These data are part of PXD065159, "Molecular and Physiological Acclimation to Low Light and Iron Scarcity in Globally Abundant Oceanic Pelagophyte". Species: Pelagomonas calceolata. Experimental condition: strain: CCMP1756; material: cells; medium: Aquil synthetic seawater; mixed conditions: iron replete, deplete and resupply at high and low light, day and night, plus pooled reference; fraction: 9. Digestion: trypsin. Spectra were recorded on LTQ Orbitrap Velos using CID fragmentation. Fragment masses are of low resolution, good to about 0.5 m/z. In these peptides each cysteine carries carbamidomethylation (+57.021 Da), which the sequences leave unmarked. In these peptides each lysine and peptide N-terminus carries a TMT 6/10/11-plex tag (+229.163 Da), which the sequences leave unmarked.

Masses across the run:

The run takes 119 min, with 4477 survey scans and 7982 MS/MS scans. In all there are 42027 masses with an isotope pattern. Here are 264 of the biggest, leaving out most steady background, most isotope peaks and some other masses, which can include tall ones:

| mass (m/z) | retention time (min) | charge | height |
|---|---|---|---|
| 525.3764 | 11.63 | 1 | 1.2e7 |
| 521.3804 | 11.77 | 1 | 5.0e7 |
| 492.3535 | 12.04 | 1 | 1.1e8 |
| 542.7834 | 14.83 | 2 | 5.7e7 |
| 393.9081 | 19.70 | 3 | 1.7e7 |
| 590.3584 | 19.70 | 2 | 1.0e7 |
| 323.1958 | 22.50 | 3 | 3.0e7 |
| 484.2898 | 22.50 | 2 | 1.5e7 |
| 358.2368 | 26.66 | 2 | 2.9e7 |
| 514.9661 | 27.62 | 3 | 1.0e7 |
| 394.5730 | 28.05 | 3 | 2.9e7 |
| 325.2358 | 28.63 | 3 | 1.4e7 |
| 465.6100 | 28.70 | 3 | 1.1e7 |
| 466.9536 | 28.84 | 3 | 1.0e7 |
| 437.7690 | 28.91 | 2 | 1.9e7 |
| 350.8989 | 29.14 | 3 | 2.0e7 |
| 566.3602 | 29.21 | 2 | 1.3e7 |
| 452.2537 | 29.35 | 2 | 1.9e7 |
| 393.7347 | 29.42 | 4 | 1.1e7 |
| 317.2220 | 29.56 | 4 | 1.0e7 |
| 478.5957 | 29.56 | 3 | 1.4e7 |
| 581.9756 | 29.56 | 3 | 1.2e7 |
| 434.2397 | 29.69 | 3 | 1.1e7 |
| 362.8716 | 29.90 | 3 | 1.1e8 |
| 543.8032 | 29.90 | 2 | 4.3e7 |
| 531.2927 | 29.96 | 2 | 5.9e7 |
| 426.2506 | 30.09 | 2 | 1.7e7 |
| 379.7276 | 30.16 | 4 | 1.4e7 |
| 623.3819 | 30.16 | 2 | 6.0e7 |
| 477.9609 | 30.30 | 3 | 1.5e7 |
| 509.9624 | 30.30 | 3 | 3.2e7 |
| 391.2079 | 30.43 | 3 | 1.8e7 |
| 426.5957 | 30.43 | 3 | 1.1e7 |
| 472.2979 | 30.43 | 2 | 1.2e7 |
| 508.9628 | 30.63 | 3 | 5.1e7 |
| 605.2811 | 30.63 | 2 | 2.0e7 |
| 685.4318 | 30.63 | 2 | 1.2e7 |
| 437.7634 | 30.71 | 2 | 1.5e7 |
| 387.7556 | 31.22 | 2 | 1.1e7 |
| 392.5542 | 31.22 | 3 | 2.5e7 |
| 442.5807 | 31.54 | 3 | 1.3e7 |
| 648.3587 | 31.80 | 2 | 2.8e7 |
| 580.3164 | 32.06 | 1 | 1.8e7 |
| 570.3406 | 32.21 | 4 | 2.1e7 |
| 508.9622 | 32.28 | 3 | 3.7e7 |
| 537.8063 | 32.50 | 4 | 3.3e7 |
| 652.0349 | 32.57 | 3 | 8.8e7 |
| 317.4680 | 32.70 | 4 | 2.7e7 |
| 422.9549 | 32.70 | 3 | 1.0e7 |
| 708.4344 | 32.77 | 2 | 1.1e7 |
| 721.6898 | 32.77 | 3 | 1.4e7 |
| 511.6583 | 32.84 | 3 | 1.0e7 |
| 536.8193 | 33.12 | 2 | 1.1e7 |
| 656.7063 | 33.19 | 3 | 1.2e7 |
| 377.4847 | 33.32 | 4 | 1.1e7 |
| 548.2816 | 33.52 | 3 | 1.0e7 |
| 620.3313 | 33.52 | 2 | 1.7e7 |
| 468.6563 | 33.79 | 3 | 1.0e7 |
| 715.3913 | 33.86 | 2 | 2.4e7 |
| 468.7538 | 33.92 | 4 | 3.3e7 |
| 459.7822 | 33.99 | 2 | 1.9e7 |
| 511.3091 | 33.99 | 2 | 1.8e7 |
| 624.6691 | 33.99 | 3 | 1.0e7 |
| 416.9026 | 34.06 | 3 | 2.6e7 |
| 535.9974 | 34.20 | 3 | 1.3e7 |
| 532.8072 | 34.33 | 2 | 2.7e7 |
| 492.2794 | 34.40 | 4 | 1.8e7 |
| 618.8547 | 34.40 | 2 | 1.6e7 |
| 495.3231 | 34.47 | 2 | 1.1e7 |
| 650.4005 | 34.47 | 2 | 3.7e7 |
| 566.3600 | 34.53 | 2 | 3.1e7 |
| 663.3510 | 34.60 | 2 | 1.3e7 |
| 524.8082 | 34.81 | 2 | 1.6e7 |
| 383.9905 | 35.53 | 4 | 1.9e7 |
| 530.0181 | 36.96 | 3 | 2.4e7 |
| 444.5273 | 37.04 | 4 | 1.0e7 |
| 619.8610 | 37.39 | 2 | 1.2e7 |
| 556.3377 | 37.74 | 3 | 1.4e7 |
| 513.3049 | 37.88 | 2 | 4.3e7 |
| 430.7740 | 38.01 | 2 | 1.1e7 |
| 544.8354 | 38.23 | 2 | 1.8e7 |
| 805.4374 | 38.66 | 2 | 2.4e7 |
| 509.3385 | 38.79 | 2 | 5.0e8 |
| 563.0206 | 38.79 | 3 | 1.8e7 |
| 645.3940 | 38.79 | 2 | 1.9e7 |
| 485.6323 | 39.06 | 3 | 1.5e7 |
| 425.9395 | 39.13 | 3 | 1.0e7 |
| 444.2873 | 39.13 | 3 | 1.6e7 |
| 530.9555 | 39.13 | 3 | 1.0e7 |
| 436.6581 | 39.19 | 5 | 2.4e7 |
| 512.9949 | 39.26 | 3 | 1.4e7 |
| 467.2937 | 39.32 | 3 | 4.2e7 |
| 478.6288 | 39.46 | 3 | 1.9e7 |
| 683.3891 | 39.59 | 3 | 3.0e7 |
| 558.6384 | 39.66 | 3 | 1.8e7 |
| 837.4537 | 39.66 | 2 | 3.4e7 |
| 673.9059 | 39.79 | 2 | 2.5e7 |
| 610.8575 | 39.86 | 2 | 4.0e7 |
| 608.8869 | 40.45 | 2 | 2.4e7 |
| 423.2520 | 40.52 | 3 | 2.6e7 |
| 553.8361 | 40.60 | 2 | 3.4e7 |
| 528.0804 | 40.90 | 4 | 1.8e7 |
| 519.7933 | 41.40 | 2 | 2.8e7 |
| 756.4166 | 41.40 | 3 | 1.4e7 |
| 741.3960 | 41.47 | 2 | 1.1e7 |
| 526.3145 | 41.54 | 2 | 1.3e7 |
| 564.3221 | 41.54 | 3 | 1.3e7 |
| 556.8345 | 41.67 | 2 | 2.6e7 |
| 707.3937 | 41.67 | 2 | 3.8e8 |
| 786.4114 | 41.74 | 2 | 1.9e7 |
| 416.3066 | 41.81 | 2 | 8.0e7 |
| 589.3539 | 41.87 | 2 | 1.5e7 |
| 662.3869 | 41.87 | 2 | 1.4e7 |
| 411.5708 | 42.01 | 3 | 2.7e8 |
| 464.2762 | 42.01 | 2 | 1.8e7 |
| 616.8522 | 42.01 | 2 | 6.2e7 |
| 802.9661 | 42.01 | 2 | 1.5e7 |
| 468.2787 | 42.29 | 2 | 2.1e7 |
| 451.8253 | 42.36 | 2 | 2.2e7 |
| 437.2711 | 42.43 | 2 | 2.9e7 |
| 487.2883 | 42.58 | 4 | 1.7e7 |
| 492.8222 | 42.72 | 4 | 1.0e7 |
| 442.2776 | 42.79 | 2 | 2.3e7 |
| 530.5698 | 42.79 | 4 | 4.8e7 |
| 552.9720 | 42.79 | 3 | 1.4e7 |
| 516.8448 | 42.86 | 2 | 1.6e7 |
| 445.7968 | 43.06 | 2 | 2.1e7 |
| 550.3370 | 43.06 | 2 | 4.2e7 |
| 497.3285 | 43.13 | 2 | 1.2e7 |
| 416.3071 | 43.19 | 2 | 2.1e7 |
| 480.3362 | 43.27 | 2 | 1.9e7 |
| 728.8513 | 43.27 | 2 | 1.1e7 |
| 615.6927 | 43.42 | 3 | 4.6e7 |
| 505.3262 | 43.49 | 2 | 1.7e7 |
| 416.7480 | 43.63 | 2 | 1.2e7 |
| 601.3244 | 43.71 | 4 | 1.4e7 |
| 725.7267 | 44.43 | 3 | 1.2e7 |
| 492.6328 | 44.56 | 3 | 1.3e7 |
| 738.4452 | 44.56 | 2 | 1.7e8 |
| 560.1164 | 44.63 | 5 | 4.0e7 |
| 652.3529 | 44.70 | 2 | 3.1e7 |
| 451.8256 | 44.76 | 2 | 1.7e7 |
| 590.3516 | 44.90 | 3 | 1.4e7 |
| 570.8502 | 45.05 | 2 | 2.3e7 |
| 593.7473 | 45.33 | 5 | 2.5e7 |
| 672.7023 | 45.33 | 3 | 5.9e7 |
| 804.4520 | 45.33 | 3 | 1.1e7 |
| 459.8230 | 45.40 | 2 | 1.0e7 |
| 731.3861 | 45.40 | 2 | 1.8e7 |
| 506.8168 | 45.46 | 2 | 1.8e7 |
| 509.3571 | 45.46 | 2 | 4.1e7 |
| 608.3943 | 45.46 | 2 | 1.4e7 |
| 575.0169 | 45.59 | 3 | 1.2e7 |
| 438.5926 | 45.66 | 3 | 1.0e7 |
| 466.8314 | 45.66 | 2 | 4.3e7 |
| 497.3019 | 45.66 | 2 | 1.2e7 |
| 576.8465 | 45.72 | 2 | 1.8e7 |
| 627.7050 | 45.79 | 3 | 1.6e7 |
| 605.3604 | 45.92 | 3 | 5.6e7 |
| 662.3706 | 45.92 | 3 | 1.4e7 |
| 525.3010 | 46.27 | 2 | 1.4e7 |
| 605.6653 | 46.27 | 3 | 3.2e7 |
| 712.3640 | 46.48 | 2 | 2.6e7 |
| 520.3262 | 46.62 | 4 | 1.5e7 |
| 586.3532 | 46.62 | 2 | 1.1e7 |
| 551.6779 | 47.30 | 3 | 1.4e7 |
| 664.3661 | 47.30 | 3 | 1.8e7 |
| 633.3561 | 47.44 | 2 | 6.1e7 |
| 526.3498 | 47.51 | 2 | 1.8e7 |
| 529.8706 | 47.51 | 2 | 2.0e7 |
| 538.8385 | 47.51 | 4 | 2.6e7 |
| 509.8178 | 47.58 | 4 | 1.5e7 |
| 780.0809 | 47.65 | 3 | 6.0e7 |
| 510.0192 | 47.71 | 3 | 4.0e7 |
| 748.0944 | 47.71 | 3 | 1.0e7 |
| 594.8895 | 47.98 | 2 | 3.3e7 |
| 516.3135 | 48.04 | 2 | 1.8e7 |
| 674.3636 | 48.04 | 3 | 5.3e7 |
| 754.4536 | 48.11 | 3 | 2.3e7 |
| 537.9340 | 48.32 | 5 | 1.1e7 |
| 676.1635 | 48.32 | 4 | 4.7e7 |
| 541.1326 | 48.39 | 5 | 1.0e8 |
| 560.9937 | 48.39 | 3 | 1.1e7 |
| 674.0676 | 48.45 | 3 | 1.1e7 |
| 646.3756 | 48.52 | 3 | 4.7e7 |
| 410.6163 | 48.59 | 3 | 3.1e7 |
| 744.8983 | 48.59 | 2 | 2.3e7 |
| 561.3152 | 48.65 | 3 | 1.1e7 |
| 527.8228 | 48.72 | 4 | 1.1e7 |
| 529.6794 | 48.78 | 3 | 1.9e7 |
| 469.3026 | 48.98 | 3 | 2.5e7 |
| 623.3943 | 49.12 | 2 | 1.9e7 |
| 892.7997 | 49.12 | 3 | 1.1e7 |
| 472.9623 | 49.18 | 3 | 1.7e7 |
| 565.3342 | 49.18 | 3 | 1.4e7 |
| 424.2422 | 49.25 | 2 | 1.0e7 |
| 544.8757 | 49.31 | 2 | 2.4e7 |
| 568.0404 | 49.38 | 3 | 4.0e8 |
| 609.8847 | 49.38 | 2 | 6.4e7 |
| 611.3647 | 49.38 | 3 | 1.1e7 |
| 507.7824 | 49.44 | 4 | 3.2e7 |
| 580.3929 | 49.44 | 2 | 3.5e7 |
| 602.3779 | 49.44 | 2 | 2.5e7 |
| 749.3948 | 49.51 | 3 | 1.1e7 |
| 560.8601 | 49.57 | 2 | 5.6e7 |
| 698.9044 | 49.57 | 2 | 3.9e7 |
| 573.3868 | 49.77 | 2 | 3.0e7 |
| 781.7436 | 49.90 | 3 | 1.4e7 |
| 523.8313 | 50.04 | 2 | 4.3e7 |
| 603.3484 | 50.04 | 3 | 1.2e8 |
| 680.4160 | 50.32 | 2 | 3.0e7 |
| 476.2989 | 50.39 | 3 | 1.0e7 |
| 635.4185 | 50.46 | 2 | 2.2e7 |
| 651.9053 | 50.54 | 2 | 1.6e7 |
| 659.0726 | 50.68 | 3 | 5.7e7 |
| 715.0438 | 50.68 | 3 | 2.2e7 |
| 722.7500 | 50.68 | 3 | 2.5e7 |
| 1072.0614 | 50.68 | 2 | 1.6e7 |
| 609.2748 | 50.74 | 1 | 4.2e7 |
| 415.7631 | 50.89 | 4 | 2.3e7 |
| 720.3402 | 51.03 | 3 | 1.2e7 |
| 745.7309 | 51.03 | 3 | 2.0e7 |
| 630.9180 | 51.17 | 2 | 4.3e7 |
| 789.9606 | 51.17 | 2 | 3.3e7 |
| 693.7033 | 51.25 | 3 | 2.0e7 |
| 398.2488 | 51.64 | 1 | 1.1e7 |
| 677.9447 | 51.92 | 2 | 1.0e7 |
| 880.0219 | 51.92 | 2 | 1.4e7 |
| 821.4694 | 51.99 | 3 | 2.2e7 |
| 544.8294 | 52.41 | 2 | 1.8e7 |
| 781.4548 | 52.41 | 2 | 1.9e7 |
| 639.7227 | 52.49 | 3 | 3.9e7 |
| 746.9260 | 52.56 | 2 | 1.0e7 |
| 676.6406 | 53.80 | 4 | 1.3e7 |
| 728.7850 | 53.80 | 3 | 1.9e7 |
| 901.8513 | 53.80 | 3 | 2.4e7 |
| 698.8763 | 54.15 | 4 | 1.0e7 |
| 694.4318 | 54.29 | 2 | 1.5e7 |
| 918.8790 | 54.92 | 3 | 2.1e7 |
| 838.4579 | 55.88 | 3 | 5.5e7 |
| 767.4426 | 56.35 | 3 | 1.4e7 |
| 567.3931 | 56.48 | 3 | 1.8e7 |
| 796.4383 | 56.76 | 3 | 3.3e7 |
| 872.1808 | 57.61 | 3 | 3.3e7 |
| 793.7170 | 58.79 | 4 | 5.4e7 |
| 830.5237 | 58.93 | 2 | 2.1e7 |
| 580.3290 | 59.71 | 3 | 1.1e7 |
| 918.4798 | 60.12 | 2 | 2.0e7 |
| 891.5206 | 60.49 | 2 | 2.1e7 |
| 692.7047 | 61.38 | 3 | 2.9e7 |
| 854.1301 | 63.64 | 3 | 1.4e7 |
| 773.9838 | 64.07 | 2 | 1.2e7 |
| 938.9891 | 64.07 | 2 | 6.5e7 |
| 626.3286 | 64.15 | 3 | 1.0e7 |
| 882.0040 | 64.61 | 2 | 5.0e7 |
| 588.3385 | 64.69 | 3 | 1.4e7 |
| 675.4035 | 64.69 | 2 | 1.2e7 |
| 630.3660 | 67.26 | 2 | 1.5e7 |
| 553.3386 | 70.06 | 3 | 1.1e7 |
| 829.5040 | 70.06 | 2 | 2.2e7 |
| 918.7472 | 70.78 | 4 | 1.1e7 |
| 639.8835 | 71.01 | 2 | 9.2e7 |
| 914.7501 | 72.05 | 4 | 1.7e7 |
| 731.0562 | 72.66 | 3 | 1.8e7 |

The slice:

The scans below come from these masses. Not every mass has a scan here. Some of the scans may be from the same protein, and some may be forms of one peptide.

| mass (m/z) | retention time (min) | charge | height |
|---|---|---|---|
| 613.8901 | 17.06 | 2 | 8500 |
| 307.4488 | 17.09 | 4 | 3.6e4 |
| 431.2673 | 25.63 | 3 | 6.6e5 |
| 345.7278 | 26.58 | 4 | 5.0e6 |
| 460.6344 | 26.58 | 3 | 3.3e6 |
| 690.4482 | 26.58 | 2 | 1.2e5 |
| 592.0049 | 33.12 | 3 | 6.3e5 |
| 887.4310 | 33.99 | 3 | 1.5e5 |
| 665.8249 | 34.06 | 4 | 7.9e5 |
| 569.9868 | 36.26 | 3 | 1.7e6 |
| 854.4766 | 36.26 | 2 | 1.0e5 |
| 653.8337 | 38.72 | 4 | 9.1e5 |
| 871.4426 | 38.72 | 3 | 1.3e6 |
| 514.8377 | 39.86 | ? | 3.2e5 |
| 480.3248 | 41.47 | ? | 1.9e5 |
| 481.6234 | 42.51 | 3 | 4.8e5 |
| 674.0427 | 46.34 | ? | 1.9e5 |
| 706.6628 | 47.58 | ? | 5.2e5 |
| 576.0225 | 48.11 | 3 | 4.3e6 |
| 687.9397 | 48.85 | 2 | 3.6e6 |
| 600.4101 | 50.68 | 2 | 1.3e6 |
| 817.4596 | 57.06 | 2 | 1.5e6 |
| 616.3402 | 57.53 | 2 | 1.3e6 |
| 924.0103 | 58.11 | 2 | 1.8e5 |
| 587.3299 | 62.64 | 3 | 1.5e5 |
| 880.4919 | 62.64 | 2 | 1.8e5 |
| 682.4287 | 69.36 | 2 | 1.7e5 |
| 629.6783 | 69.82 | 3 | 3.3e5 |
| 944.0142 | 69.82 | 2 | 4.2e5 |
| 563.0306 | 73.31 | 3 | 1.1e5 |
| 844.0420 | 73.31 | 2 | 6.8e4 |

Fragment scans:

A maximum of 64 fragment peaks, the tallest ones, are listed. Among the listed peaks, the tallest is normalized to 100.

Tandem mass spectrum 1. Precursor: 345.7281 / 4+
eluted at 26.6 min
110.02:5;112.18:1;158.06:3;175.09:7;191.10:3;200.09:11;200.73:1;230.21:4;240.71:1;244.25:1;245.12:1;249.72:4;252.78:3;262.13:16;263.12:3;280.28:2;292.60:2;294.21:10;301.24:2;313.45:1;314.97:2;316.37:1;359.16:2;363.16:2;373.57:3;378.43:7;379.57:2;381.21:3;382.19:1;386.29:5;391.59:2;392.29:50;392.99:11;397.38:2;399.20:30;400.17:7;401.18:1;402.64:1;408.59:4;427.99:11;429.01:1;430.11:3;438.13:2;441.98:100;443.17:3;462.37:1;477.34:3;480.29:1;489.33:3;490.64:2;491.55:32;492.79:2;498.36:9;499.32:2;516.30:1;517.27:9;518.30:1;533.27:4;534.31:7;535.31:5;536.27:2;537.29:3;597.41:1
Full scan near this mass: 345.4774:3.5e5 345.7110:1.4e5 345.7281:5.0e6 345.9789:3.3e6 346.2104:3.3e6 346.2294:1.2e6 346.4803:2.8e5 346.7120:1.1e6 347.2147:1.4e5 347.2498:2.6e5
Suggested sequence: KPVVVHSR 99%
Matched peaks:
m/z 110.02: Imm-H
m/z 158.06: y1-NH3
m/z 175.09: y1
m/z 200.09: y5 3+ or y3 2+
m/z 249.72: y4 2+
m/z 262.13: y2
m/z 294.21: b1 2+
m/z 381.21: y3-H2O
m/z 382.19: y3-H2O M+1
m/z 392.29: b3 2+
m/z 399.20: y3
m/z 400.17: y3 M+1
m/z 441.98: b4 2+
m/z 491.55: b5 2+
m/z 498.36: y4
m/z 499.32: y4 M+1

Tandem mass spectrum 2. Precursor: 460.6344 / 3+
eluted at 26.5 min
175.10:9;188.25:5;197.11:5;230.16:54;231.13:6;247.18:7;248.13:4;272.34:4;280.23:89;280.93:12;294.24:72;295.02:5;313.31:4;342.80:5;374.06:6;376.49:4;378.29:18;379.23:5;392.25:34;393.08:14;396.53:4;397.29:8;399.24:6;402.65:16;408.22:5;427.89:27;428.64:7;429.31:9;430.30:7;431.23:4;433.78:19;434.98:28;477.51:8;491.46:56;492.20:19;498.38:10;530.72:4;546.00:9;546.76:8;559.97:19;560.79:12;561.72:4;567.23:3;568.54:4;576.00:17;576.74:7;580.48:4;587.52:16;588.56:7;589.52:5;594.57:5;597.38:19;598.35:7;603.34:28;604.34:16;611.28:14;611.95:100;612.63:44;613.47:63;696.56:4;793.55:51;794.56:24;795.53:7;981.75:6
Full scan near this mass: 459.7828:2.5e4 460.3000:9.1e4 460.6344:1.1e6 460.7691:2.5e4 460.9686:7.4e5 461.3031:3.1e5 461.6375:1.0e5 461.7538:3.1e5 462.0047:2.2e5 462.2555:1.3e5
The same neutral mass as scan 1, in a different charge state and at about the same time. Recurring here: that scan's b1 2+, b3 2+, b5 2+, y1, y3 and y4.
Suggested sequence: KPVVVHSR 99%
Matched peaks:
m/z 175.10: y1
m/z 294.24: b1 2+
m/z 342.80: b2 2+
m/z 392.25: b3 2+
m/z 397.29: y7 2+
m/z 399.24: y3
m/z 491.46: b5 2+
m/z 498.38: y4
m/z 559.97: b6 2+
m/z 587.52: b1
m/z 588.56: b1 M+1
m/z 597.38: y5
m/z 598.35: y5 M+1
m/z 603.34: b7 2+
m/z 696.56: y6
m/z 793.55: y7
m/z 794.56: y7 M+1
m/z 981.75: b5

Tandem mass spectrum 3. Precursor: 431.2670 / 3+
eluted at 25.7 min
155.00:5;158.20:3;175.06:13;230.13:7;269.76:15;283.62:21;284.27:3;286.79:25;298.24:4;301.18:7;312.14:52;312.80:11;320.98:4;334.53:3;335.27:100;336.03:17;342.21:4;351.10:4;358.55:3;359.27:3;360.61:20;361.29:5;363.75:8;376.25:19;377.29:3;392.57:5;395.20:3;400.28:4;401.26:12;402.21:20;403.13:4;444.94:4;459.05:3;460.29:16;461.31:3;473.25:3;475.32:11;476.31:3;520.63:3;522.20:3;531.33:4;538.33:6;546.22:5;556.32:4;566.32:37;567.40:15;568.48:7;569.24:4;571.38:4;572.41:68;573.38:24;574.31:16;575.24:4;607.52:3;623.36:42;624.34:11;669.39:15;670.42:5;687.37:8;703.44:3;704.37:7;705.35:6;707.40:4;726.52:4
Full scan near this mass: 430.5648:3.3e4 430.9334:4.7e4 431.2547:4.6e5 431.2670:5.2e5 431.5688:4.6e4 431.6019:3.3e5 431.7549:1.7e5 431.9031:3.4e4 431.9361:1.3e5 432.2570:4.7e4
Suggested sequence: AQHGPPVK 99%
Matched peaks:
m/z 283.62: b3 2+
m/z 286.79: y3 2+
m/z 301.18: b1
m/z 312.14: b4 2+
m/z 335.27: y4 2+
m/z 359.27: y1-NH3
m/z 360.61: b5 2+
m/z 363.75: y5 2+
m/z 376.25: y1
m/z 377.29: y1 M+1
m/z 401.26: a2
m/z 475.32: y2
m/z 476.31: y2 M+1
m/z 538.33: a3
m/z 566.32: b3
m/z 567.40: b3 M+1
m/z 572.41: y3
m/z 573.38: y3 M+1
m/z 623.36: b4
m/z 624.34: b4 M+1
m/z 669.39: y4
m/z 670.42: y4 M+1
m/z 726.52: y5

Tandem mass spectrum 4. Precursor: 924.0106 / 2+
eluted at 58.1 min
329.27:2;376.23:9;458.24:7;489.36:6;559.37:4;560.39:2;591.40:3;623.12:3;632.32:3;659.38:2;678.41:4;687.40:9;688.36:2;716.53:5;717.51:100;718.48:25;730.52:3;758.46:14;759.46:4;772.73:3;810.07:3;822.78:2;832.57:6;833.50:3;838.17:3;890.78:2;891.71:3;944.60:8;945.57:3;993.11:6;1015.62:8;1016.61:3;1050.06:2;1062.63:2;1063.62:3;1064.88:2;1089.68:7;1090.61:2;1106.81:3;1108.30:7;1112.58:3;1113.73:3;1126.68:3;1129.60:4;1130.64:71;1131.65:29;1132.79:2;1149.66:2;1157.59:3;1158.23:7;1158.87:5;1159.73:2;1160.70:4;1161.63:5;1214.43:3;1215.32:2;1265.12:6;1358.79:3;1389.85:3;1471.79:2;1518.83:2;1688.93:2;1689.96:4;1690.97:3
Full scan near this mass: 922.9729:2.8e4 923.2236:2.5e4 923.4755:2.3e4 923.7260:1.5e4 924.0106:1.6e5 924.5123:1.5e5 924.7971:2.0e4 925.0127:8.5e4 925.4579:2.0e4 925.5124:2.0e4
Suggested sequence: VETQAWADPMLK 99%
Matched peaks:
m/z 329.27: b1
m/z 376.23: y1
m/z 458.24: b2
m/z 489.36: y2
m/z 559.37: b3
m/z 659.38: a4
m/z 687.40: b4
m/z 688.36: b4 M+1
m/z 717.51: y4
m/z 718.48: y4 M+1
m/z 730.52: a5
m/z 758.46: b5
m/z 759.46: b5 M+1
m/z 832.57: y5
m/z 833.50: y5 M+1
m/z 944.60: b6
m/z 945.57: b6 M+1
m/z 1015.62: b7
m/z 1016.61: b7 M+1
m/z 1089.68: y7
m/z 1090.61: y7 M+1
m/z 1112.58: b8-H2O
m/z 1130.64: b8
m/z 1131.65: b8 M+1
m/z 1160.70: y8
m/z 1358.79: b10
m/z 1389.85: y10
m/z 1471.79: b11
m/z 1518.83: y11

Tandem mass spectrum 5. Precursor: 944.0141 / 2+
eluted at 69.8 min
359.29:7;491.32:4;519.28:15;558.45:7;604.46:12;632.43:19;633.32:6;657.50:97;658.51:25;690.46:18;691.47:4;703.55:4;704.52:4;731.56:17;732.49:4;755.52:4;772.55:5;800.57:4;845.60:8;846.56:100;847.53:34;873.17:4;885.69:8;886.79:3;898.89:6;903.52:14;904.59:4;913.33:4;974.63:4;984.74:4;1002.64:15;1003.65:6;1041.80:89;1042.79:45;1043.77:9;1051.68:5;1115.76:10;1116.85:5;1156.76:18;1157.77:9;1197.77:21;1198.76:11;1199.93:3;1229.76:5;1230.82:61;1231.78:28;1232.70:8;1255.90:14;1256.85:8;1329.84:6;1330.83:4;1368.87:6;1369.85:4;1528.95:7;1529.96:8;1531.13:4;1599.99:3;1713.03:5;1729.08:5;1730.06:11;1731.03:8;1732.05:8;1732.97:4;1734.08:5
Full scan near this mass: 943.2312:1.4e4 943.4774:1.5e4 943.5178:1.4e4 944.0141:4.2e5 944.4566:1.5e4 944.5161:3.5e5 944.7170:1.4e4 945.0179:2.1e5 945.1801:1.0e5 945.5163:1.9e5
Suggested sequence: ECLVDGVLDVGNVLR 99%
Matched peaks:
m/z 359.29: b1
m/z 491.32: a2
m/z 519.28: b2
m/z 558.45: y5
m/z 604.46: a3
m/z 632.43: b3
m/z 633.32: b3 M+1
m/z 657.50: y6
m/z 658.51: y6 M+1
m/z 703.55: a4
m/z 731.56: b4
m/z 732.49: b4 M+1
m/z 755.52: y7-NH3
m/z 772.55: y7
m/z 846.56: b5
m/z 847.53: b5 M+1
m/z 885.69: y8
m/z 886.79: y8 M+1
m/z 903.52: b6
m/z 904.59: b6 M+1
m/z 974.63: a7
m/z 984.74: y9
m/z 1002.64: b7
m/z 1003.65: b7 M+1
m/z 1041.80: y10
m/z 1042.79: y10 M+1
m/z 1115.76: b8
m/z 1116.85: b8 M+1
m/z 1156.76: y11
m/z 1157.77: y11 M+1
m/z 1230.82: b9
m/z 1231.78: b9 M+1
m/z 1255.90: y12
m/z 1256.85: y12 M+1
m/z 1329.84: b10
m/z 1330.83: b10 M+1
m/z 1528.95: y14
m/z 1529.96: y14 M+1
m/z 1599.99: b13
m/z 1713.03: b14

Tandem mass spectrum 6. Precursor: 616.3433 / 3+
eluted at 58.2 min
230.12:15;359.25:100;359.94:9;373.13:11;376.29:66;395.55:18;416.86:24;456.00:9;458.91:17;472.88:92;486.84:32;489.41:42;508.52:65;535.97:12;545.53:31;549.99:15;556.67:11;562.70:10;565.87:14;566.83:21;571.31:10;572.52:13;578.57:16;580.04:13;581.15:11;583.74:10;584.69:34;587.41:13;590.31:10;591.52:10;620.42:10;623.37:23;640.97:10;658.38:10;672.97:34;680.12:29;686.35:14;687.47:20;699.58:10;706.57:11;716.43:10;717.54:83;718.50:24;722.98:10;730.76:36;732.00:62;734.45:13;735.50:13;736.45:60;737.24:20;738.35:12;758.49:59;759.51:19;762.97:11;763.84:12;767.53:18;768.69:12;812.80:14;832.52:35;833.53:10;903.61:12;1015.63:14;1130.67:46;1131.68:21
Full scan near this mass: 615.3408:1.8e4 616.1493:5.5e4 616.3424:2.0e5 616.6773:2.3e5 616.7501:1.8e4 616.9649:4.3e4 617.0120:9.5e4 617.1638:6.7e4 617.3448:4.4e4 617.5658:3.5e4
Same neutral mass as scan 4, in a different charge state and at about the same time. The peaks in common include that scan's b4, b5, b7, b8, y1, y2, y4 and y5.
Suggested sequence: VETQAWADPMLK 99%
Matched peaks:
m/z 376.29: y1
m/z 416.86: y5 2+
m/z 472.88: b6 2+
m/z 489.41: y2
m/z 508.52: b7 2+
m/z 545.53: y7 2+
m/z 565.87: b8 2+
m/z 620.42: y3
m/z 680.12: b10 2+
m/z 687.47: b4
m/z 717.54: y4
m/z 718.50: y4 M+1
m/z 736.45: b11 2+
m/z 758.49: b5
m/z 759.51: b5 M+1
m/z 832.52: y5
m/z 833.53: y5 M+1
m/z 903.61: y6
m/z 1015.63: b7
m/z 1130.67: b8
m/z 1131.68: b8 M+1

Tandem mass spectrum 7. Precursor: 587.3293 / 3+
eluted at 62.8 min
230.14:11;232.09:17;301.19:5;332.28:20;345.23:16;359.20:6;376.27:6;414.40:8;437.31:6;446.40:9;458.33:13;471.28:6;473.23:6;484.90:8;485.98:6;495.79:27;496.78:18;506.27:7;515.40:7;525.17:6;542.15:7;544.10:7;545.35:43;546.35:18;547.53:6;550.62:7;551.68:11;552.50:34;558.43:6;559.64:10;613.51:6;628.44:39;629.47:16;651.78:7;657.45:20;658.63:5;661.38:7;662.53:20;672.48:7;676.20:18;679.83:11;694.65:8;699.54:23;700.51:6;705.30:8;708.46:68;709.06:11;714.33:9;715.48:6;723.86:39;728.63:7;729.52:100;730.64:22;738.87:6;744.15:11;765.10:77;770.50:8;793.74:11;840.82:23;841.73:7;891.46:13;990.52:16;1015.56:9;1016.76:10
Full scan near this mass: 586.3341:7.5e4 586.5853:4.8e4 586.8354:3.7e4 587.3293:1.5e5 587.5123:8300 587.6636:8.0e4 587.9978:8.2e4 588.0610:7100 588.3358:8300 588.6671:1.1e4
Suggested sequence: SQTDTEVIAQLIGR 90%
Matched peaks:
m/z 232.09: y2
m/z 345.23: y3
m/z 446.40: b6 2+
m/z 458.33: y4
m/z 495.79: b7 2+
m/z 550.62: y10 2+
m/z 552.50: b8 2+
m/z 651.78: b10 2+
m/z 657.45: y6
m/z 661.38: b4
m/z 699.54: b11-H2O 2+
m/z 708.46: b11 2+
m/z 765.10: b12 2+
m/z 770.50: y7
m/z 793.74: b13 2+
m/z 891.46: b6
m/z 990.52: b7

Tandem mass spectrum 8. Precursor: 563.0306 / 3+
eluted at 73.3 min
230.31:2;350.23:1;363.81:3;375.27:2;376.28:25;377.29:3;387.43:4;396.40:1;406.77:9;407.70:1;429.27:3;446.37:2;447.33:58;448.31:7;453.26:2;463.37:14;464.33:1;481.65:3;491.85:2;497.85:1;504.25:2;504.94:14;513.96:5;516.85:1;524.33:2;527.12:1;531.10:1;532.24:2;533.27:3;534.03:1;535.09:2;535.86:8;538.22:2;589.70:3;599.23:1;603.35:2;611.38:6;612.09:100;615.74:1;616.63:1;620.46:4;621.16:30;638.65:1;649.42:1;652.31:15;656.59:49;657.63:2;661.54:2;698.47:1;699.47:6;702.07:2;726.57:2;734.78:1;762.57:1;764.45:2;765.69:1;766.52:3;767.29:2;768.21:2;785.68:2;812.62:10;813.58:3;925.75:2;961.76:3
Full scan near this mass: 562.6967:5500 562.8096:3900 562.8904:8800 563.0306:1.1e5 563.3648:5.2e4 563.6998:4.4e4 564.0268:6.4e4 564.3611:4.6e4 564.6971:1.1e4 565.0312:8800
Suggested sequence: VEVAALLTTLAK 99%
Matched peaks:
m/z 376.28: y1
m/z 377.29: y1 M+1
m/z 406.77: b6 2+
m/z 447.33: y2
m/z 448.31: y2 M+1
m/z 463.37: b7 2+
m/z 504.94: b8-H2O 2+
m/z 513.96: b8 2+
m/z 612.09: b10-H2O 2+
m/z 621.16: b10 2+
m/z 656.59: b11 2+
m/z 661.54: y4
m/z 699.47: b5
m/z 812.62: b6
m/z 813.58: b6 M+1
m/z 925.75: b7

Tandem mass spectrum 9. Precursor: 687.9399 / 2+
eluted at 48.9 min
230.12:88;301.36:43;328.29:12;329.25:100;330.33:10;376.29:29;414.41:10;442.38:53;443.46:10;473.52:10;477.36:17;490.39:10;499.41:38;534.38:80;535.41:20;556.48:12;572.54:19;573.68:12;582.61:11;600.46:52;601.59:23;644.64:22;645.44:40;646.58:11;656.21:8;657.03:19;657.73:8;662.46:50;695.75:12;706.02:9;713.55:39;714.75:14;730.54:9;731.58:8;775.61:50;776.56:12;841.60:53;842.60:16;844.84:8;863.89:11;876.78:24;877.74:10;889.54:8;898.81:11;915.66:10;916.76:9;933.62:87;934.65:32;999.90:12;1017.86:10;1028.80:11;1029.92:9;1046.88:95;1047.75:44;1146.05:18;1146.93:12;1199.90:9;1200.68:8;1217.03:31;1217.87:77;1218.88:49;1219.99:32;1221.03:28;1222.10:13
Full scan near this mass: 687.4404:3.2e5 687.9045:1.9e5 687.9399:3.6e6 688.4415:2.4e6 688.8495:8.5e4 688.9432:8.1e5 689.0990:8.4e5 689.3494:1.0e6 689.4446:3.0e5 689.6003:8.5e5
Suggested sequence: VLGTLQGTK 99%
Matched peaks:
m/z 301.36: a1
m/z 329.25: b1
m/z 376.29: y1
m/z 414.41: a2
m/z 442.38: b2
m/z 443.46: b2 M+1
m/z 477.36: y2
m/z 499.41: b3
m/z 534.38: y3
m/z 535.41: y3 M+1
m/z 600.46: b4
m/z 601.59: b4 M+1
m/z 662.46: y4
m/z 713.55: b5
m/z 714.75: b5 M+1
m/z 775.61: y5
m/z 776.56: y5 M+1
m/z 841.60: b6
m/z 842.60: b6 M+1
m/z 915.66: y7-H2O
m/z 933.62: y7
m/z 934.65: y7 M+1
m/z 1046.88: y8
m/z 1047.75: y8 M+1

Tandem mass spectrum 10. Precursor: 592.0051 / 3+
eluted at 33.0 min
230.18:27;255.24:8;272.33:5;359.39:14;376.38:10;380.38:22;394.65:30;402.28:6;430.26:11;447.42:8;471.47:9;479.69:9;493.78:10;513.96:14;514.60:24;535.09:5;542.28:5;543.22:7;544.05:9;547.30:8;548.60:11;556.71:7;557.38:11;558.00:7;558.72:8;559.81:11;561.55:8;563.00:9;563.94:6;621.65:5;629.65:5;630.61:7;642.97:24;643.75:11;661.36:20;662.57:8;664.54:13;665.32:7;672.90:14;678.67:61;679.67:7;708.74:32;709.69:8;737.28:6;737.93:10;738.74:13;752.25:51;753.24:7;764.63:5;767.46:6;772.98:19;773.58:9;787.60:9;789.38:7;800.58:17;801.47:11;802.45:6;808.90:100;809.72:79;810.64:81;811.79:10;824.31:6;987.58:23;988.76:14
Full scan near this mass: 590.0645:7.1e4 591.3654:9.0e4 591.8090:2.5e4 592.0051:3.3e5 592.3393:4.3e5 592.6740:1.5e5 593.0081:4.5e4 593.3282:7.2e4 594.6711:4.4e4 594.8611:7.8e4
Suggested sequence: EAKPTQGGGAFPR 99%
Matched peaks:
m/z 255.24: y2-NH3
m/z 272.33: y2
m/z 359.39: b1
m/z 430.26: b2
m/z 547.30: y5
m/z 548.60: b6-H2O 2+
m/z 557.38: b6 2+
m/z 642.97: b9 2+
m/z 661.36: y7
m/z 672.90: y11 2+
m/z 678.67: b10 2+
m/z 708.74: y12 2+
m/z 752.25: b11 2+
m/z 787.60: b3
m/z 789.38: y8
m/z 800.58: b12 2+
m/z 987.58: y10
m/z 988.76: y10 M+1

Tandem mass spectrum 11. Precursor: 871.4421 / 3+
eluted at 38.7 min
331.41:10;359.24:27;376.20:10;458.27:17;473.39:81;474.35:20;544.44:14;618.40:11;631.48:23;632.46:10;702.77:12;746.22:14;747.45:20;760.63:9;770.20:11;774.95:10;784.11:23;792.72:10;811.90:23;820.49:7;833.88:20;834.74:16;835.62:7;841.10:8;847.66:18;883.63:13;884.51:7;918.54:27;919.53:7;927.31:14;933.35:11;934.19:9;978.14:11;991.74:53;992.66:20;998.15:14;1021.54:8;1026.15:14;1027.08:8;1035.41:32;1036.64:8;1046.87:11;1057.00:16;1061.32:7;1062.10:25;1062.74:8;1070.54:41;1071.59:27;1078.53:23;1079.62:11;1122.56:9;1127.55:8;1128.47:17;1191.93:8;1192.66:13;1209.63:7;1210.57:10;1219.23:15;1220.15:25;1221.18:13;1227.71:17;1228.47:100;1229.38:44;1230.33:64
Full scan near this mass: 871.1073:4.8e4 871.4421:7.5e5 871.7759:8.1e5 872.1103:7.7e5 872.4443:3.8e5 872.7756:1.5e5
Suggested sequence: EVCEDEMSKQASESAPK 99%
Matched peaks:
m/z 359.24: b1
m/z 376.20: y1
m/z 458.27: b2
m/z 473.39: y2
m/z 474.35: y2 M+1
m/z 544.44: y3
m/z 618.40: b3
m/z 631.48: y4
m/z 632.46: y4 M+1
m/z 702.77: y9 2+
m/z 746.22: y10 2+
m/z 747.45: b4
m/z 760.63: y5
m/z 774.95: b9-H2O 2+
m/z 784.11: b9 2+
m/z 847.66: y6
m/z 883.63: b11 2+
m/z 918.54: y7
m/z 919.53: y7 M+1
m/z 927.31: b12 2+
m/z 991.74: b13 2+
m/z 998.15: y14 2+
m/z 1026.15: b14-H2O 2+
m/z 1035.41: b14 2+
m/z 1070.54: b15 2+
m/z 1122.56: b7
m/z 1127.55: y16 2+
m/z 1209.63: b8

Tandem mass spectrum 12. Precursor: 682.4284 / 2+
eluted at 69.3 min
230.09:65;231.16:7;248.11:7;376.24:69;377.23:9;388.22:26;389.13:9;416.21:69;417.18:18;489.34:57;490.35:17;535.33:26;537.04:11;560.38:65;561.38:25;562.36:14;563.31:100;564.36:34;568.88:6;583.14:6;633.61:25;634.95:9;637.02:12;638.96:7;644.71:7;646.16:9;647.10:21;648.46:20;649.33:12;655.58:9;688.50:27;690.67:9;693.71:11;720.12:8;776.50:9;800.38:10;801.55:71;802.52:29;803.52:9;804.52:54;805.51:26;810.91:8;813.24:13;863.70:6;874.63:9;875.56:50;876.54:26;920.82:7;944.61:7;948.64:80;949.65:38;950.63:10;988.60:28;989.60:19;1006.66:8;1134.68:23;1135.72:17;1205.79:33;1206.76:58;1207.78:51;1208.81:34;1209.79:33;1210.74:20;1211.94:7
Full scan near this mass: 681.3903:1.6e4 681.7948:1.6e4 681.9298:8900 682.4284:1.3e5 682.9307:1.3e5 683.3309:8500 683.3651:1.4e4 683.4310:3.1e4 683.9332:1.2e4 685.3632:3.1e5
Suggested sequence: WFLQALK 99%
Matched peaks:
m/z 376.24: y1
m/z 377.23: y1 M+1
m/z 388.22: a1
m/z 416.21: b1
m/z 417.18: b1 M+1
m/z 489.34: y2
m/z 490.35: y2 M+1
m/z 535.33: a2
m/z 560.38: y3
m/z 561.38: y3 M+1
m/z 563.31: b2
m/z 564.36: b2 M+1
m/z 648.46: a3
m/z 688.50: y4
m/z 776.50: a4
m/z 801.55: y5
m/z 802.52: y5 M+1
m/z 804.52: b4
m/z 805.51: b4 M+1
m/z 875.56: b5
m/z 876.54: b5 M+1
m/z 948.64: y6
m/z 949.65: y6 M+1
m/z 988.60: b6
m/z 989.60: b6 M+1

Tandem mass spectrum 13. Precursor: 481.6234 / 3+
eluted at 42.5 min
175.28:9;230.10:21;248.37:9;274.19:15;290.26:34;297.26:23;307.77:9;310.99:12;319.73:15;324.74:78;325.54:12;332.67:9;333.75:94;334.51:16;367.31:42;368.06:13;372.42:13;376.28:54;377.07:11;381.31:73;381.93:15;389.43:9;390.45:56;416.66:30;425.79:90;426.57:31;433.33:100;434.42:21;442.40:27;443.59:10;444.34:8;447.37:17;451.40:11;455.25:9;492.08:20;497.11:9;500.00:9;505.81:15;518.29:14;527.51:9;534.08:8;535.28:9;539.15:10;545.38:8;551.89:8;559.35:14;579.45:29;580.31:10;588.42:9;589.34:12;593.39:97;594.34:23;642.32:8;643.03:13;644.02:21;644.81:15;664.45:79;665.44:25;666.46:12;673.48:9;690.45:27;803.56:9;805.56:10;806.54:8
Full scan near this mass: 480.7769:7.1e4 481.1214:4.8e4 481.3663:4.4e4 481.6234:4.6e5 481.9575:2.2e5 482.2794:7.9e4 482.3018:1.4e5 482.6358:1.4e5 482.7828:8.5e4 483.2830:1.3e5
Suggested sequence: VLHSLACGK 99%
Matched peaks:
m/z 290.26: b3 2+
m/z 332.67: y4 2+
m/z 333.75: b4 2+
m/z 376.28: y1
m/z 389.43: y5 2+
m/z 390.45: b5 2+
m/z 425.79: b6 2+
m/z 433.33: y2
m/z 434.42: y2 M+1
m/z 442.40: b2
m/z 443.59: b2 M+1
m/z 505.81: b7 2+
m/z 579.45: b3
m/z 580.31: b3 M+1
m/z 593.39: y3
m/z 594.34: y3 M+1
m/z 664.45: y4
m/z 665.44: y4 M+1

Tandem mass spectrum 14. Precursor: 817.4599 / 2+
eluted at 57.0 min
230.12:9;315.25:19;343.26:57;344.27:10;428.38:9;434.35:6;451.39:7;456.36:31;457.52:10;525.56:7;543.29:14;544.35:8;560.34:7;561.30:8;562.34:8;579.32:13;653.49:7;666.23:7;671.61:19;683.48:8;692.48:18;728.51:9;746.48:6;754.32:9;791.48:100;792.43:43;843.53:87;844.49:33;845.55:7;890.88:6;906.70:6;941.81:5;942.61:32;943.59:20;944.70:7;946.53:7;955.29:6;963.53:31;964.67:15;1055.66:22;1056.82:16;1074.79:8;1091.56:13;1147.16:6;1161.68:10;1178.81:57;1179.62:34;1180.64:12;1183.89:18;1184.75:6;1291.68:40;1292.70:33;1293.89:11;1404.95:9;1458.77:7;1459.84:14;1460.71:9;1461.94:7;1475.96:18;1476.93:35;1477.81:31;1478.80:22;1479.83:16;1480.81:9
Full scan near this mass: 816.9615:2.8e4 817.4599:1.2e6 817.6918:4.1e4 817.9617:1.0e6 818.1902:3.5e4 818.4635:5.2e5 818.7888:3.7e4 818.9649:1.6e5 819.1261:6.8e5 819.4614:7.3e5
Suggested sequence: LISQGDVIQFER 99%
Matched peaks:
m/z 315.25: a1
m/z 343.26: b1
m/z 428.38: a2
m/z 434.35: y3-NH3
m/z 451.39: y3
m/z 456.36: b2
m/z 457.52: b2 M+1
m/z 525.56: b3-H2O
m/z 543.29: b3
m/z 561.30: y4-H2O
m/z 579.32: y4
m/z 653.49: b4-H2O
m/z 671.61: b4
m/z 692.48: y5
m/z 728.51: b5
m/z 791.48: y6
m/z 792.43: y6 M+1
m/z 843.53: b6
m/z 844.49: b6 M+1
m/z 906.70: y7
m/z 942.61: b7
m/z 943.59: b7 M+1
m/z 946.53: y8-NH3
m/z 963.53: y8
m/z 964.67: y8 M+1
m/z 1055.66: b8
m/z 1056.82: b8 M+1
m/z 1091.56: y9
m/z 1161.68: y10-NH3
m/z 1178.81: y10
m/z 1179.62: y10 M+1
m/z 1291.68: y11
m/z 1292.70: y11 M+1
m/z 1459.84: b11
m/z 1460.71: b11 M+1

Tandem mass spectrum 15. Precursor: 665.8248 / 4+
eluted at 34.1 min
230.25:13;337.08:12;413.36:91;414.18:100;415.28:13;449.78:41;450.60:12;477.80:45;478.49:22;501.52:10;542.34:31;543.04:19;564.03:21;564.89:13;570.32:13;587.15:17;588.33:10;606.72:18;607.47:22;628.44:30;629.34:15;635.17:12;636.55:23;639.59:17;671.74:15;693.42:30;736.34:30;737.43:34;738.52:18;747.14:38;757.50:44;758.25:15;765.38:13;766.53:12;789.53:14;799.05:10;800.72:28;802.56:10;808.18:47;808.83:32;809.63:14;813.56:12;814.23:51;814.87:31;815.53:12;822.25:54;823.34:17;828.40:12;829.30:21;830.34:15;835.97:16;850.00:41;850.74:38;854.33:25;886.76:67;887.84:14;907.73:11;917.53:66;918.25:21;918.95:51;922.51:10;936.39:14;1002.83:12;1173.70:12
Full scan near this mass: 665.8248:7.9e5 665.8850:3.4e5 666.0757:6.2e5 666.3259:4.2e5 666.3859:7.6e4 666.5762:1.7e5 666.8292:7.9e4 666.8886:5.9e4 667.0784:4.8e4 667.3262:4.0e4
Suggested sequence: EAGM(ox)RGDVEEEEEEAPRVVQR 99%
Matched peaks:
m/z 413.36: y7 2+
m/z 477.80: y8 2+
m/z 501.52: y4
m/z 542.34: y9 2+
m/z 606.72: y10 2+
m/z 671.74: y11 2+
m/z 736.34: y12 2+ or y6-H2O
m/z 789.53: b12 2+
m/z 800.72: y13 2+
m/z 850.00: y14 2+
m/z 854.33: b13 2+
m/z 907.73: y15 2+
m/z 918.25: b14 2+
m/z 936.39: y16 2+ or y8-H2O
m/z 1002.83: b16 2+

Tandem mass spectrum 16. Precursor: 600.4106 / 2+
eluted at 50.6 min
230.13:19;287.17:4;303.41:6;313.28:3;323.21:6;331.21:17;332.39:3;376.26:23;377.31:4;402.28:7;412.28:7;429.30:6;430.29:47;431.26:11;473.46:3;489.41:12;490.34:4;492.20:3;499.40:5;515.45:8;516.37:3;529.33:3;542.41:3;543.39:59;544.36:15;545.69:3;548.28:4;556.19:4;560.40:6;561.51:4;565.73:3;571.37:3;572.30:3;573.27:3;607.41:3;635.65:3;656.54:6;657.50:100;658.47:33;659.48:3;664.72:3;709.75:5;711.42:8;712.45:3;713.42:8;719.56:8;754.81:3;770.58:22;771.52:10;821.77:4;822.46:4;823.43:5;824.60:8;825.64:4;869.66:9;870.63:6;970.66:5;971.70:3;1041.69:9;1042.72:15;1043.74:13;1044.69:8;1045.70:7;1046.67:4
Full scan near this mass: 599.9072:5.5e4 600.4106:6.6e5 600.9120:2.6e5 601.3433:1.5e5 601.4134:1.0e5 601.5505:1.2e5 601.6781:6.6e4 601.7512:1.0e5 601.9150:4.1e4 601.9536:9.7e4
Suggested sequence: TVLPALK 99%
Matched peaks:
m/z 331.21: b1
m/z 376.26: y1
m/z 377.31: y1 M+1
m/z 402.28: a2
m/z 412.28: b2-H2O
m/z 430.29: b2
m/z 431.26: b2 M+1
m/z 489.41: y2
m/z 490.34: y2 M+1
m/z 515.45: a3
m/z 542.41: y3-H2O
m/z 543.39: b3
m/z 544.36: b3 M+1
m/z 560.40: y3
m/z 657.50: y4
m/z 658.47: y4 M+1
m/z 711.42: b5
m/z 712.45: b5 M+1
m/z 770.58: y5
m/z 771.52: y5 M+1
m/z 824.60: b6
m/z 825.64: b6 M+1
m/z 869.66: y6
m/z 870.63: y6 M+1

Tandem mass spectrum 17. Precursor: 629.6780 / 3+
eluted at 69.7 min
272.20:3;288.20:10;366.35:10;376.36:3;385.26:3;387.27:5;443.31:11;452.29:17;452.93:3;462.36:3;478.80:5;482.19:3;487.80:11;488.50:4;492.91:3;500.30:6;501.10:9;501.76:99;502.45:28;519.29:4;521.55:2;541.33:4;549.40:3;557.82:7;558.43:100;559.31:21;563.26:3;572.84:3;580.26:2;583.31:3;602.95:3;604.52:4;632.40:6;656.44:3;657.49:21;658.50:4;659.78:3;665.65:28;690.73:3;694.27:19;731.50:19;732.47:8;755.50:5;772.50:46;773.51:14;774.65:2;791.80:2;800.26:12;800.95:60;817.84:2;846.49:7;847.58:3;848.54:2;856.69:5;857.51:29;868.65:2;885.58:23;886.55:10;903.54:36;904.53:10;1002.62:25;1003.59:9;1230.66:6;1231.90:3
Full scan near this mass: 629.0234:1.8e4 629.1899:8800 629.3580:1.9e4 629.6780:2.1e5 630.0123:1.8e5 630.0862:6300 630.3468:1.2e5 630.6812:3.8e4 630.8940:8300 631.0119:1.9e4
The same neutral mass as scan 5, in a different charge state and at about the same time. The peaks in common include scan 5's b5, b6, b7, b9, y5, y6, y7 and y8.
Suggested sequence: ECLVDGVLDVGNVLR 99%
Matched peaks:
m/z 288.20: y2
m/z 366.35: b4 2+
m/z 443.31: y8 2+
m/z 452.29: b6 2+
m/z 501.76: b7 2+
m/z 519.29: b2
m/z 521.55: y10 2+
m/z 549.40: b8-H2O 2+
m/z 558.43: y5
m/z 559.31: y5 M+1
m/z 632.40: b3
m/z 656.44: b10-H2O 2+
m/z 657.49: y6
m/z 658.50: y6 M+1
m/z 665.65: b10 2+
m/z 694.27: b11 2+
m/z 731.50: b4
m/z 732.47: b4 M+1
m/z 755.50: y7-NH3
m/z 772.50: y7
m/z 773.51: y7 M+1
m/z 846.49: b5
m/z 847.58: b5 M+1
m/z 885.58: y8
m/z 886.55: y8 M+1
m/z 903.54: b6
m/z 904.53: b6 M+1
m/z 1002.62: b7
m/z 1003.59: b7 M+1
m/z 1230.66: b9

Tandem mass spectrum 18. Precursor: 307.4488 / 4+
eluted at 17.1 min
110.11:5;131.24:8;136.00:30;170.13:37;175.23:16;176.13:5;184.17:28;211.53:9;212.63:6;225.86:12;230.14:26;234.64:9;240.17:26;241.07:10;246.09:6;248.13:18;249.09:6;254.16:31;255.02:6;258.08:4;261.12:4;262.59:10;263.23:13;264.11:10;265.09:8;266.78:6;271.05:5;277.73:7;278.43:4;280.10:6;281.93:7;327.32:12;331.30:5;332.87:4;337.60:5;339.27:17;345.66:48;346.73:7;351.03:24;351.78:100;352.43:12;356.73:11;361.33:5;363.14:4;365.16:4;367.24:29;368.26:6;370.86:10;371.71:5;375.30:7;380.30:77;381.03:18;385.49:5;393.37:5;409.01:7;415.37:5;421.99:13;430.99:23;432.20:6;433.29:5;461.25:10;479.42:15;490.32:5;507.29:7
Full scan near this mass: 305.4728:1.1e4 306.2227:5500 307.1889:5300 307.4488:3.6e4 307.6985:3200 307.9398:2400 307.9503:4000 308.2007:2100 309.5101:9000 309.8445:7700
Suggested sequence: HTGLGKR 95%
Matched peaks:
m/z 110.11: Imm-H
m/z 175.23: y1
m/z 184.17: b1 2+
m/z 234.64: b2 2+
m/z 254.16: y5 3+
m/z 263.23: b3 2+
m/z 339.27: a1 or b5-H2O 2+
m/z 351.78: y4 2+ or b6 3+
m/z 367.24: b1
m/z 368.26: b1 M+1
m/z 380.30: y5 2+
m/z 430.99: y6 2+

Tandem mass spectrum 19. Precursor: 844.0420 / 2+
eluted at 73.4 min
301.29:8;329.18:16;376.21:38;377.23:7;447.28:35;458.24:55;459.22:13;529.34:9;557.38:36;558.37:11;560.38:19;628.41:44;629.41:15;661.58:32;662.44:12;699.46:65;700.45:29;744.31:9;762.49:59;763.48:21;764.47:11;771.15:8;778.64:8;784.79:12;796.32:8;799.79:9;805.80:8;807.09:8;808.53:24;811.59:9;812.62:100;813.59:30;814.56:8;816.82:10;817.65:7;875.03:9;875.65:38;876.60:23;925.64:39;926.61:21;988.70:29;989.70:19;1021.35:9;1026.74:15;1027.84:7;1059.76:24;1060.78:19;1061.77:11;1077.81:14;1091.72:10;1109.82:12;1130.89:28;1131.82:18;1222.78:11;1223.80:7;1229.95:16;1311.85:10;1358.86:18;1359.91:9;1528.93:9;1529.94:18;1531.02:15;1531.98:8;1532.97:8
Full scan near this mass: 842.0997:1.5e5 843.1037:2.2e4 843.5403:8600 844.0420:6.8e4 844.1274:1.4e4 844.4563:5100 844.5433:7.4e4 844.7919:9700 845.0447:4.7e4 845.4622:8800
Same neutral mass as scan 8, in a different charge state and at about the same time. Shared peaks include that scan's b5, b6, b7, y1, y2 and y4.
Suggested sequence: VEVAALLTTLAK 99%
Matched peaks:
m/z 301.29: a1
m/z 329.18: b1
m/z 376.21: y1
m/z 377.23: y1 M+1
m/z 447.28: y2
m/z 458.24: b2
m/z 459.22: b2 M+1
m/z 529.34: a3
m/z 557.38: b3
m/z 558.37: b3 M+1
m/z 560.38: y3
m/z 628.41: b4
m/z 629.41: b4 M+1
m/z 661.58: y4
m/z 662.44: y4 M+1
m/z 699.46: b5
m/z 700.45: b5 M+1
m/z 762.49: y5
m/z 763.48: y5 M+1
m/z 812.62: b6
m/z 813.59: b6 M+1
m/z 875.65: y6
m/z 876.60: y6 M+1
m/z 925.64: b7
m/z 926.61: b7 M+1
m/z 988.70: y7
m/z 989.70: y7 M+1
m/z 1026.74: b8
m/z 1027.84: b8 M+1
m/z 1059.76: y8
m/z 1060.78: y8 M+1
m/z 1130.89: y9
m/z 1131.82: y9 M+1
m/z 1222.78: b10-H2O
m/z 1229.95: y10
m/z 1311.85: b11
m/z 1358.86: y11
m/z 1359.91: y11 M+1

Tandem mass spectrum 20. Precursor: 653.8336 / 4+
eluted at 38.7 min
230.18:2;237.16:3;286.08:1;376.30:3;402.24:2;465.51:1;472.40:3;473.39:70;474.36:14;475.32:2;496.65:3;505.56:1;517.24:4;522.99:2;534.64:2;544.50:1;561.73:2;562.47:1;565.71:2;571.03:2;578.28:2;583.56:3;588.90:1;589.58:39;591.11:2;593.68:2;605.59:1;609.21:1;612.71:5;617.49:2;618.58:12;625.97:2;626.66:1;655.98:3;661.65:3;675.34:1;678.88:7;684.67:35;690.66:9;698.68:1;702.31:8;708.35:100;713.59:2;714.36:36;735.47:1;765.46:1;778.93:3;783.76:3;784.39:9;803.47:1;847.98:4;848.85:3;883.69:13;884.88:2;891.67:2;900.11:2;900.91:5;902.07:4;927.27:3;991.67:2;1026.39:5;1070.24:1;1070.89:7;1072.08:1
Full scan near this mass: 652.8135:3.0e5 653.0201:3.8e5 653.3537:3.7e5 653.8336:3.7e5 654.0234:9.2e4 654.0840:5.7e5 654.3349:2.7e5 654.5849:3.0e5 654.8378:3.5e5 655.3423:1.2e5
Same neutral mass as scan 11, at another charge and at about the same time. The peaks in common include scan 11's b3, b11 2+, b12 2+, b15 2+, y1, y2 and y9 2+.
Suggested sequence: EVCEDEMSKQASESAPK 99%
Matched peaks:
m/z 376.30: y1
m/z 473.39: y2
m/z 474.36: y2 M+1
m/z 618.58: b3
m/z 702.31: y9 2+
m/z 847.98: b10 2+
m/z 883.69: b11 2+
m/z 927.27: b12 2+
m/z 1070.89: b15 2+

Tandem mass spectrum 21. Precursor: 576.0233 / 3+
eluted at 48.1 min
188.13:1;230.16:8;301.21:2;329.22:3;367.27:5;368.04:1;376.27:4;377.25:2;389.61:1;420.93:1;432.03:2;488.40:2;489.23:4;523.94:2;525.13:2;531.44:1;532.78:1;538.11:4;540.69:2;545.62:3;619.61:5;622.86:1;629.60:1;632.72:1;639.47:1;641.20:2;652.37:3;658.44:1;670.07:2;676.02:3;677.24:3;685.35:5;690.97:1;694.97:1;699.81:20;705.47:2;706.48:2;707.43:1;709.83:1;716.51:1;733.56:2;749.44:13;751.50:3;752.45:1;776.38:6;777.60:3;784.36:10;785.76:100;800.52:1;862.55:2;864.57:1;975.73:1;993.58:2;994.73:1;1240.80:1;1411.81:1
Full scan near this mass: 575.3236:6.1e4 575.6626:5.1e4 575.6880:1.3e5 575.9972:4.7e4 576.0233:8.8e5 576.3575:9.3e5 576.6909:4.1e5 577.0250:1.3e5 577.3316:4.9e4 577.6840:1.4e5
Suggested sequence: VCYVLEKK 99%
Matched peaks:
m/z 301.21: a1
m/z 329.22: b1
m/z 432.03: y3 2+
m/z 489.23: b2
m/z 538.11: y5 2+
m/z 619.61: y6 2+
m/z 652.37: b3
m/z 676.02: b7 2+
m/z 699.81: y7 2+
m/z 733.56: y2
m/z 751.50: b4
m/z 752.45: b4 M+1
m/z 975.73: y4
m/z 993.58: b6
m/z 994.73: b6 M+1

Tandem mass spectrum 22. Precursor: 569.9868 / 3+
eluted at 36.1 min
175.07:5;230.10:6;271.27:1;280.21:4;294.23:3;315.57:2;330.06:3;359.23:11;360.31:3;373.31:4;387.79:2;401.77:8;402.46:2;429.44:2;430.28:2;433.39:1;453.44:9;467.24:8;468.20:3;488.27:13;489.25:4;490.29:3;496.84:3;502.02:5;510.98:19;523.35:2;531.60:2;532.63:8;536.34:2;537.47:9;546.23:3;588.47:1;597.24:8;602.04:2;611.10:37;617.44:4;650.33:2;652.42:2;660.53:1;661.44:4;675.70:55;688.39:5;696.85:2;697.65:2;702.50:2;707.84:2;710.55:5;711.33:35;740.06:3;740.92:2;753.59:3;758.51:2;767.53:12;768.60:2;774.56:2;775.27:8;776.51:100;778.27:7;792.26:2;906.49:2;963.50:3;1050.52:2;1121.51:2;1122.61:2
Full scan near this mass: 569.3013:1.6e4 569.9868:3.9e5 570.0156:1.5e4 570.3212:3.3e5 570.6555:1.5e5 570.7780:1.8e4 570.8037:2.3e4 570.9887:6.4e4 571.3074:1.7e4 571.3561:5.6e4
Suggested sequence: KASGMSAEEALR 99%
Matched peaks:
m/z 175.07: y1
m/z 294.23: b1 2+
m/z 359.23: y3
m/z 360.31: y3 M+1
m/z 373.31: b3 2+
m/z 401.77: b4 2+
m/z 453.44: y8 2+
m/z 467.24: b5 2+
m/z 488.27: y4
m/z 489.25: y4 M+1
m/z 510.98: b6 2+
m/z 537.47: b7-H2O 2+
m/z 546.23: b7 2+
m/z 611.10: b8 2+
m/z 617.44: y5
m/z 675.70: b9 2+
m/z 688.39: y6
m/z 711.33: b10 2+
m/z 767.53: b11 2+
m/z 775.27: y7
m/z 963.50: y9
m/z 1050.52: y10
m/z 1121.51: y11

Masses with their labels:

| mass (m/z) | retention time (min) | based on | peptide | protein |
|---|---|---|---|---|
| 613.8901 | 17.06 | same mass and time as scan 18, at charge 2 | HTGLGKR | Large ribosomal subunit protein eL19 domain-containing protein (A0A6S8XEU5) |
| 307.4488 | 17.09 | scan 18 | HTGLGKR | Large ribosomal subunit protein eL19 domain-containing protein (A0A6S8XEU5) |
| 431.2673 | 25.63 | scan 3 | AQHGPPVK | Myb-like domain-containing protein (A0A7S4E4X3) |
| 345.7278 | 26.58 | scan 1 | KPVVVHSR | Large ribosomal subunit protein eL19 domain-containing protein (A0A6S8XEU5) |
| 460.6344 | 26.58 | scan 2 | KPVVVHSR | Large ribosomal subunit protein eL19 domain-containing protein (A0A6S8XEU5) |
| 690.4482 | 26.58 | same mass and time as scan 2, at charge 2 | KPVVVHSR | Large ribosomal subunit protein eL19 domain-containing protein (A0A6S8XEU5) |
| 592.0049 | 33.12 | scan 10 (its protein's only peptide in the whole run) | EAKPTQGGGAFPR | RCC1-like domain-containing protein (A0A8J2SU44) (rests on one peptide) |
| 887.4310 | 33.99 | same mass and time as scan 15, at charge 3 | EAGM(ox)RGDVEEEEEEAPRVVQR | Myb-like domain-containing protein (A0A7S4E4X3) |
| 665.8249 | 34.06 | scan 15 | EAGM(ox)RGDVEEEEEEAPRVVQR | Myb-like domain-containing protein (A0A7S4E4X3) |
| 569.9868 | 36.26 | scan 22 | KASGMSAEEALR | Myb-like domain-containing protein (A0A7S4E4X3) |
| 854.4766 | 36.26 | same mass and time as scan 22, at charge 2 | KASGMSAEEALR | Myb-like domain-containing protein (A0A7S4E4X3) |
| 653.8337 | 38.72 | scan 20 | EVCEDEMSKQASESAPK | Myb-like domain-containing protein (A0A7S4E4X3) |
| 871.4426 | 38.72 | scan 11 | EVCEDEMSKQASESAPK | Myb-like domain-containing protein (A0A7S4E4X3) |
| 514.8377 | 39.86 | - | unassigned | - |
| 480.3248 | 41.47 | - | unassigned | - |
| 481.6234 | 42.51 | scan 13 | VLHSLACGK | Cullin family profile domain-containing protein (A0A8J2SP16) |
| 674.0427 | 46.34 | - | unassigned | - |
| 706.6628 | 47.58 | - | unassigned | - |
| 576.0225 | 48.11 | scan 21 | VCYVLEKK | Myb-like domain-containing protein (A0A7S4E4X3) |
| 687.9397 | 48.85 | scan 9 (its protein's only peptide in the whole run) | VLGTLQGTK | Transmembrane protein 231 (A0A7S4ECR2) (rests on one peptide) |
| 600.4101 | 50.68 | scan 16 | TVLPALK | Cullin family profile domain-containing protein (A0A8J2SP16) |
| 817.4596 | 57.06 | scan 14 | LISQGDVIQFER | glutamate--tRNA ligase (A0A8J2SQK3) |
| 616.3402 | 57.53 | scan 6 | VETQAWADPMLK | glutamate--tRNA ligase (A0A8J2SQK3) |
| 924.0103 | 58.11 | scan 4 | VETQAWADPMLK | glutamate--tRNA ligase (A0A8J2SQK3) |
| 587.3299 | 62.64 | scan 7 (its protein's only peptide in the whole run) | SQTDTEVIAQLIGR | Glutamine--fructose-6-phosphate aminotransferase [isomerizing] (A0A7S3ZVU9) (rests on one peptide) |
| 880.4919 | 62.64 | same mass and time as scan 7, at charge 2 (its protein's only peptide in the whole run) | SQTDTEVIAQLIGR | Glutamine--fructose-6-phosphate aminotransferase [isomerizing] (A0A7S3ZVU9) (rests on one peptide) |
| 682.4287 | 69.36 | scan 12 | WFLQALK | glutamate--tRNA ligase (A0A8J2SQK3) |
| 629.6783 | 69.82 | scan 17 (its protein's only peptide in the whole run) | ECLVDGVLDVGNVLR | PARP-type domain-containing protein (A0A8J2WV09) (rests on one peptide) |
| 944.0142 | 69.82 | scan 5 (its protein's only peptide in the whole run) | ECLVDGVLDVGNVLR | PARP-type domain-containing protein (A0A8J2WV09) (rests on one peptide) |
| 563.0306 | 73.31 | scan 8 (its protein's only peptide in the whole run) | VEVAALLTTLAK | Endoplasmic reticulum oxidoreductin 1 (A0A7S3ZLW1) (rests on one peptide) |
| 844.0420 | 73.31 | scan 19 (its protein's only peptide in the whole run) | VEVAALLTTLAK | Endoplasmic reticulum oxidoreductin 1 (A0A7S3ZLW1) (rests on one peptide) |

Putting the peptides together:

- Scans 1, 2 and 18: 2 peptides of Large ribosomal subunit protein eL19 domain-containing protein (PCAL00307_LOCUS18394, A0A6S8XEU5). These scans cover residues 53-60 and 75-81 of its 186 residues.
- Scans 3, 11, 15, 20, 21 and 22: 5 peptides of Myb-like domain-containing protein (PCAL00307_LOCUS5840, A0A7S4E4X3). These scans cover residues 113-120, 189-196, 296-316, 377-393 and 396-407 of its 426 residues.
- Scans 4, 6, 12 and 14: 3 peptides of glutamate--tRNA ligase (PECAL_4P22580, A0A8J2SQK3). These scans cover residues 519-525 and 781-804 of its 852 residues.
- Scans 13 and 16: 2 peptides of Cullin family profile domain-containing protein (PECAL_3P08500, A0A8J2SP16). These scans cover residues 84-90 and 621-629 of its 749 residues.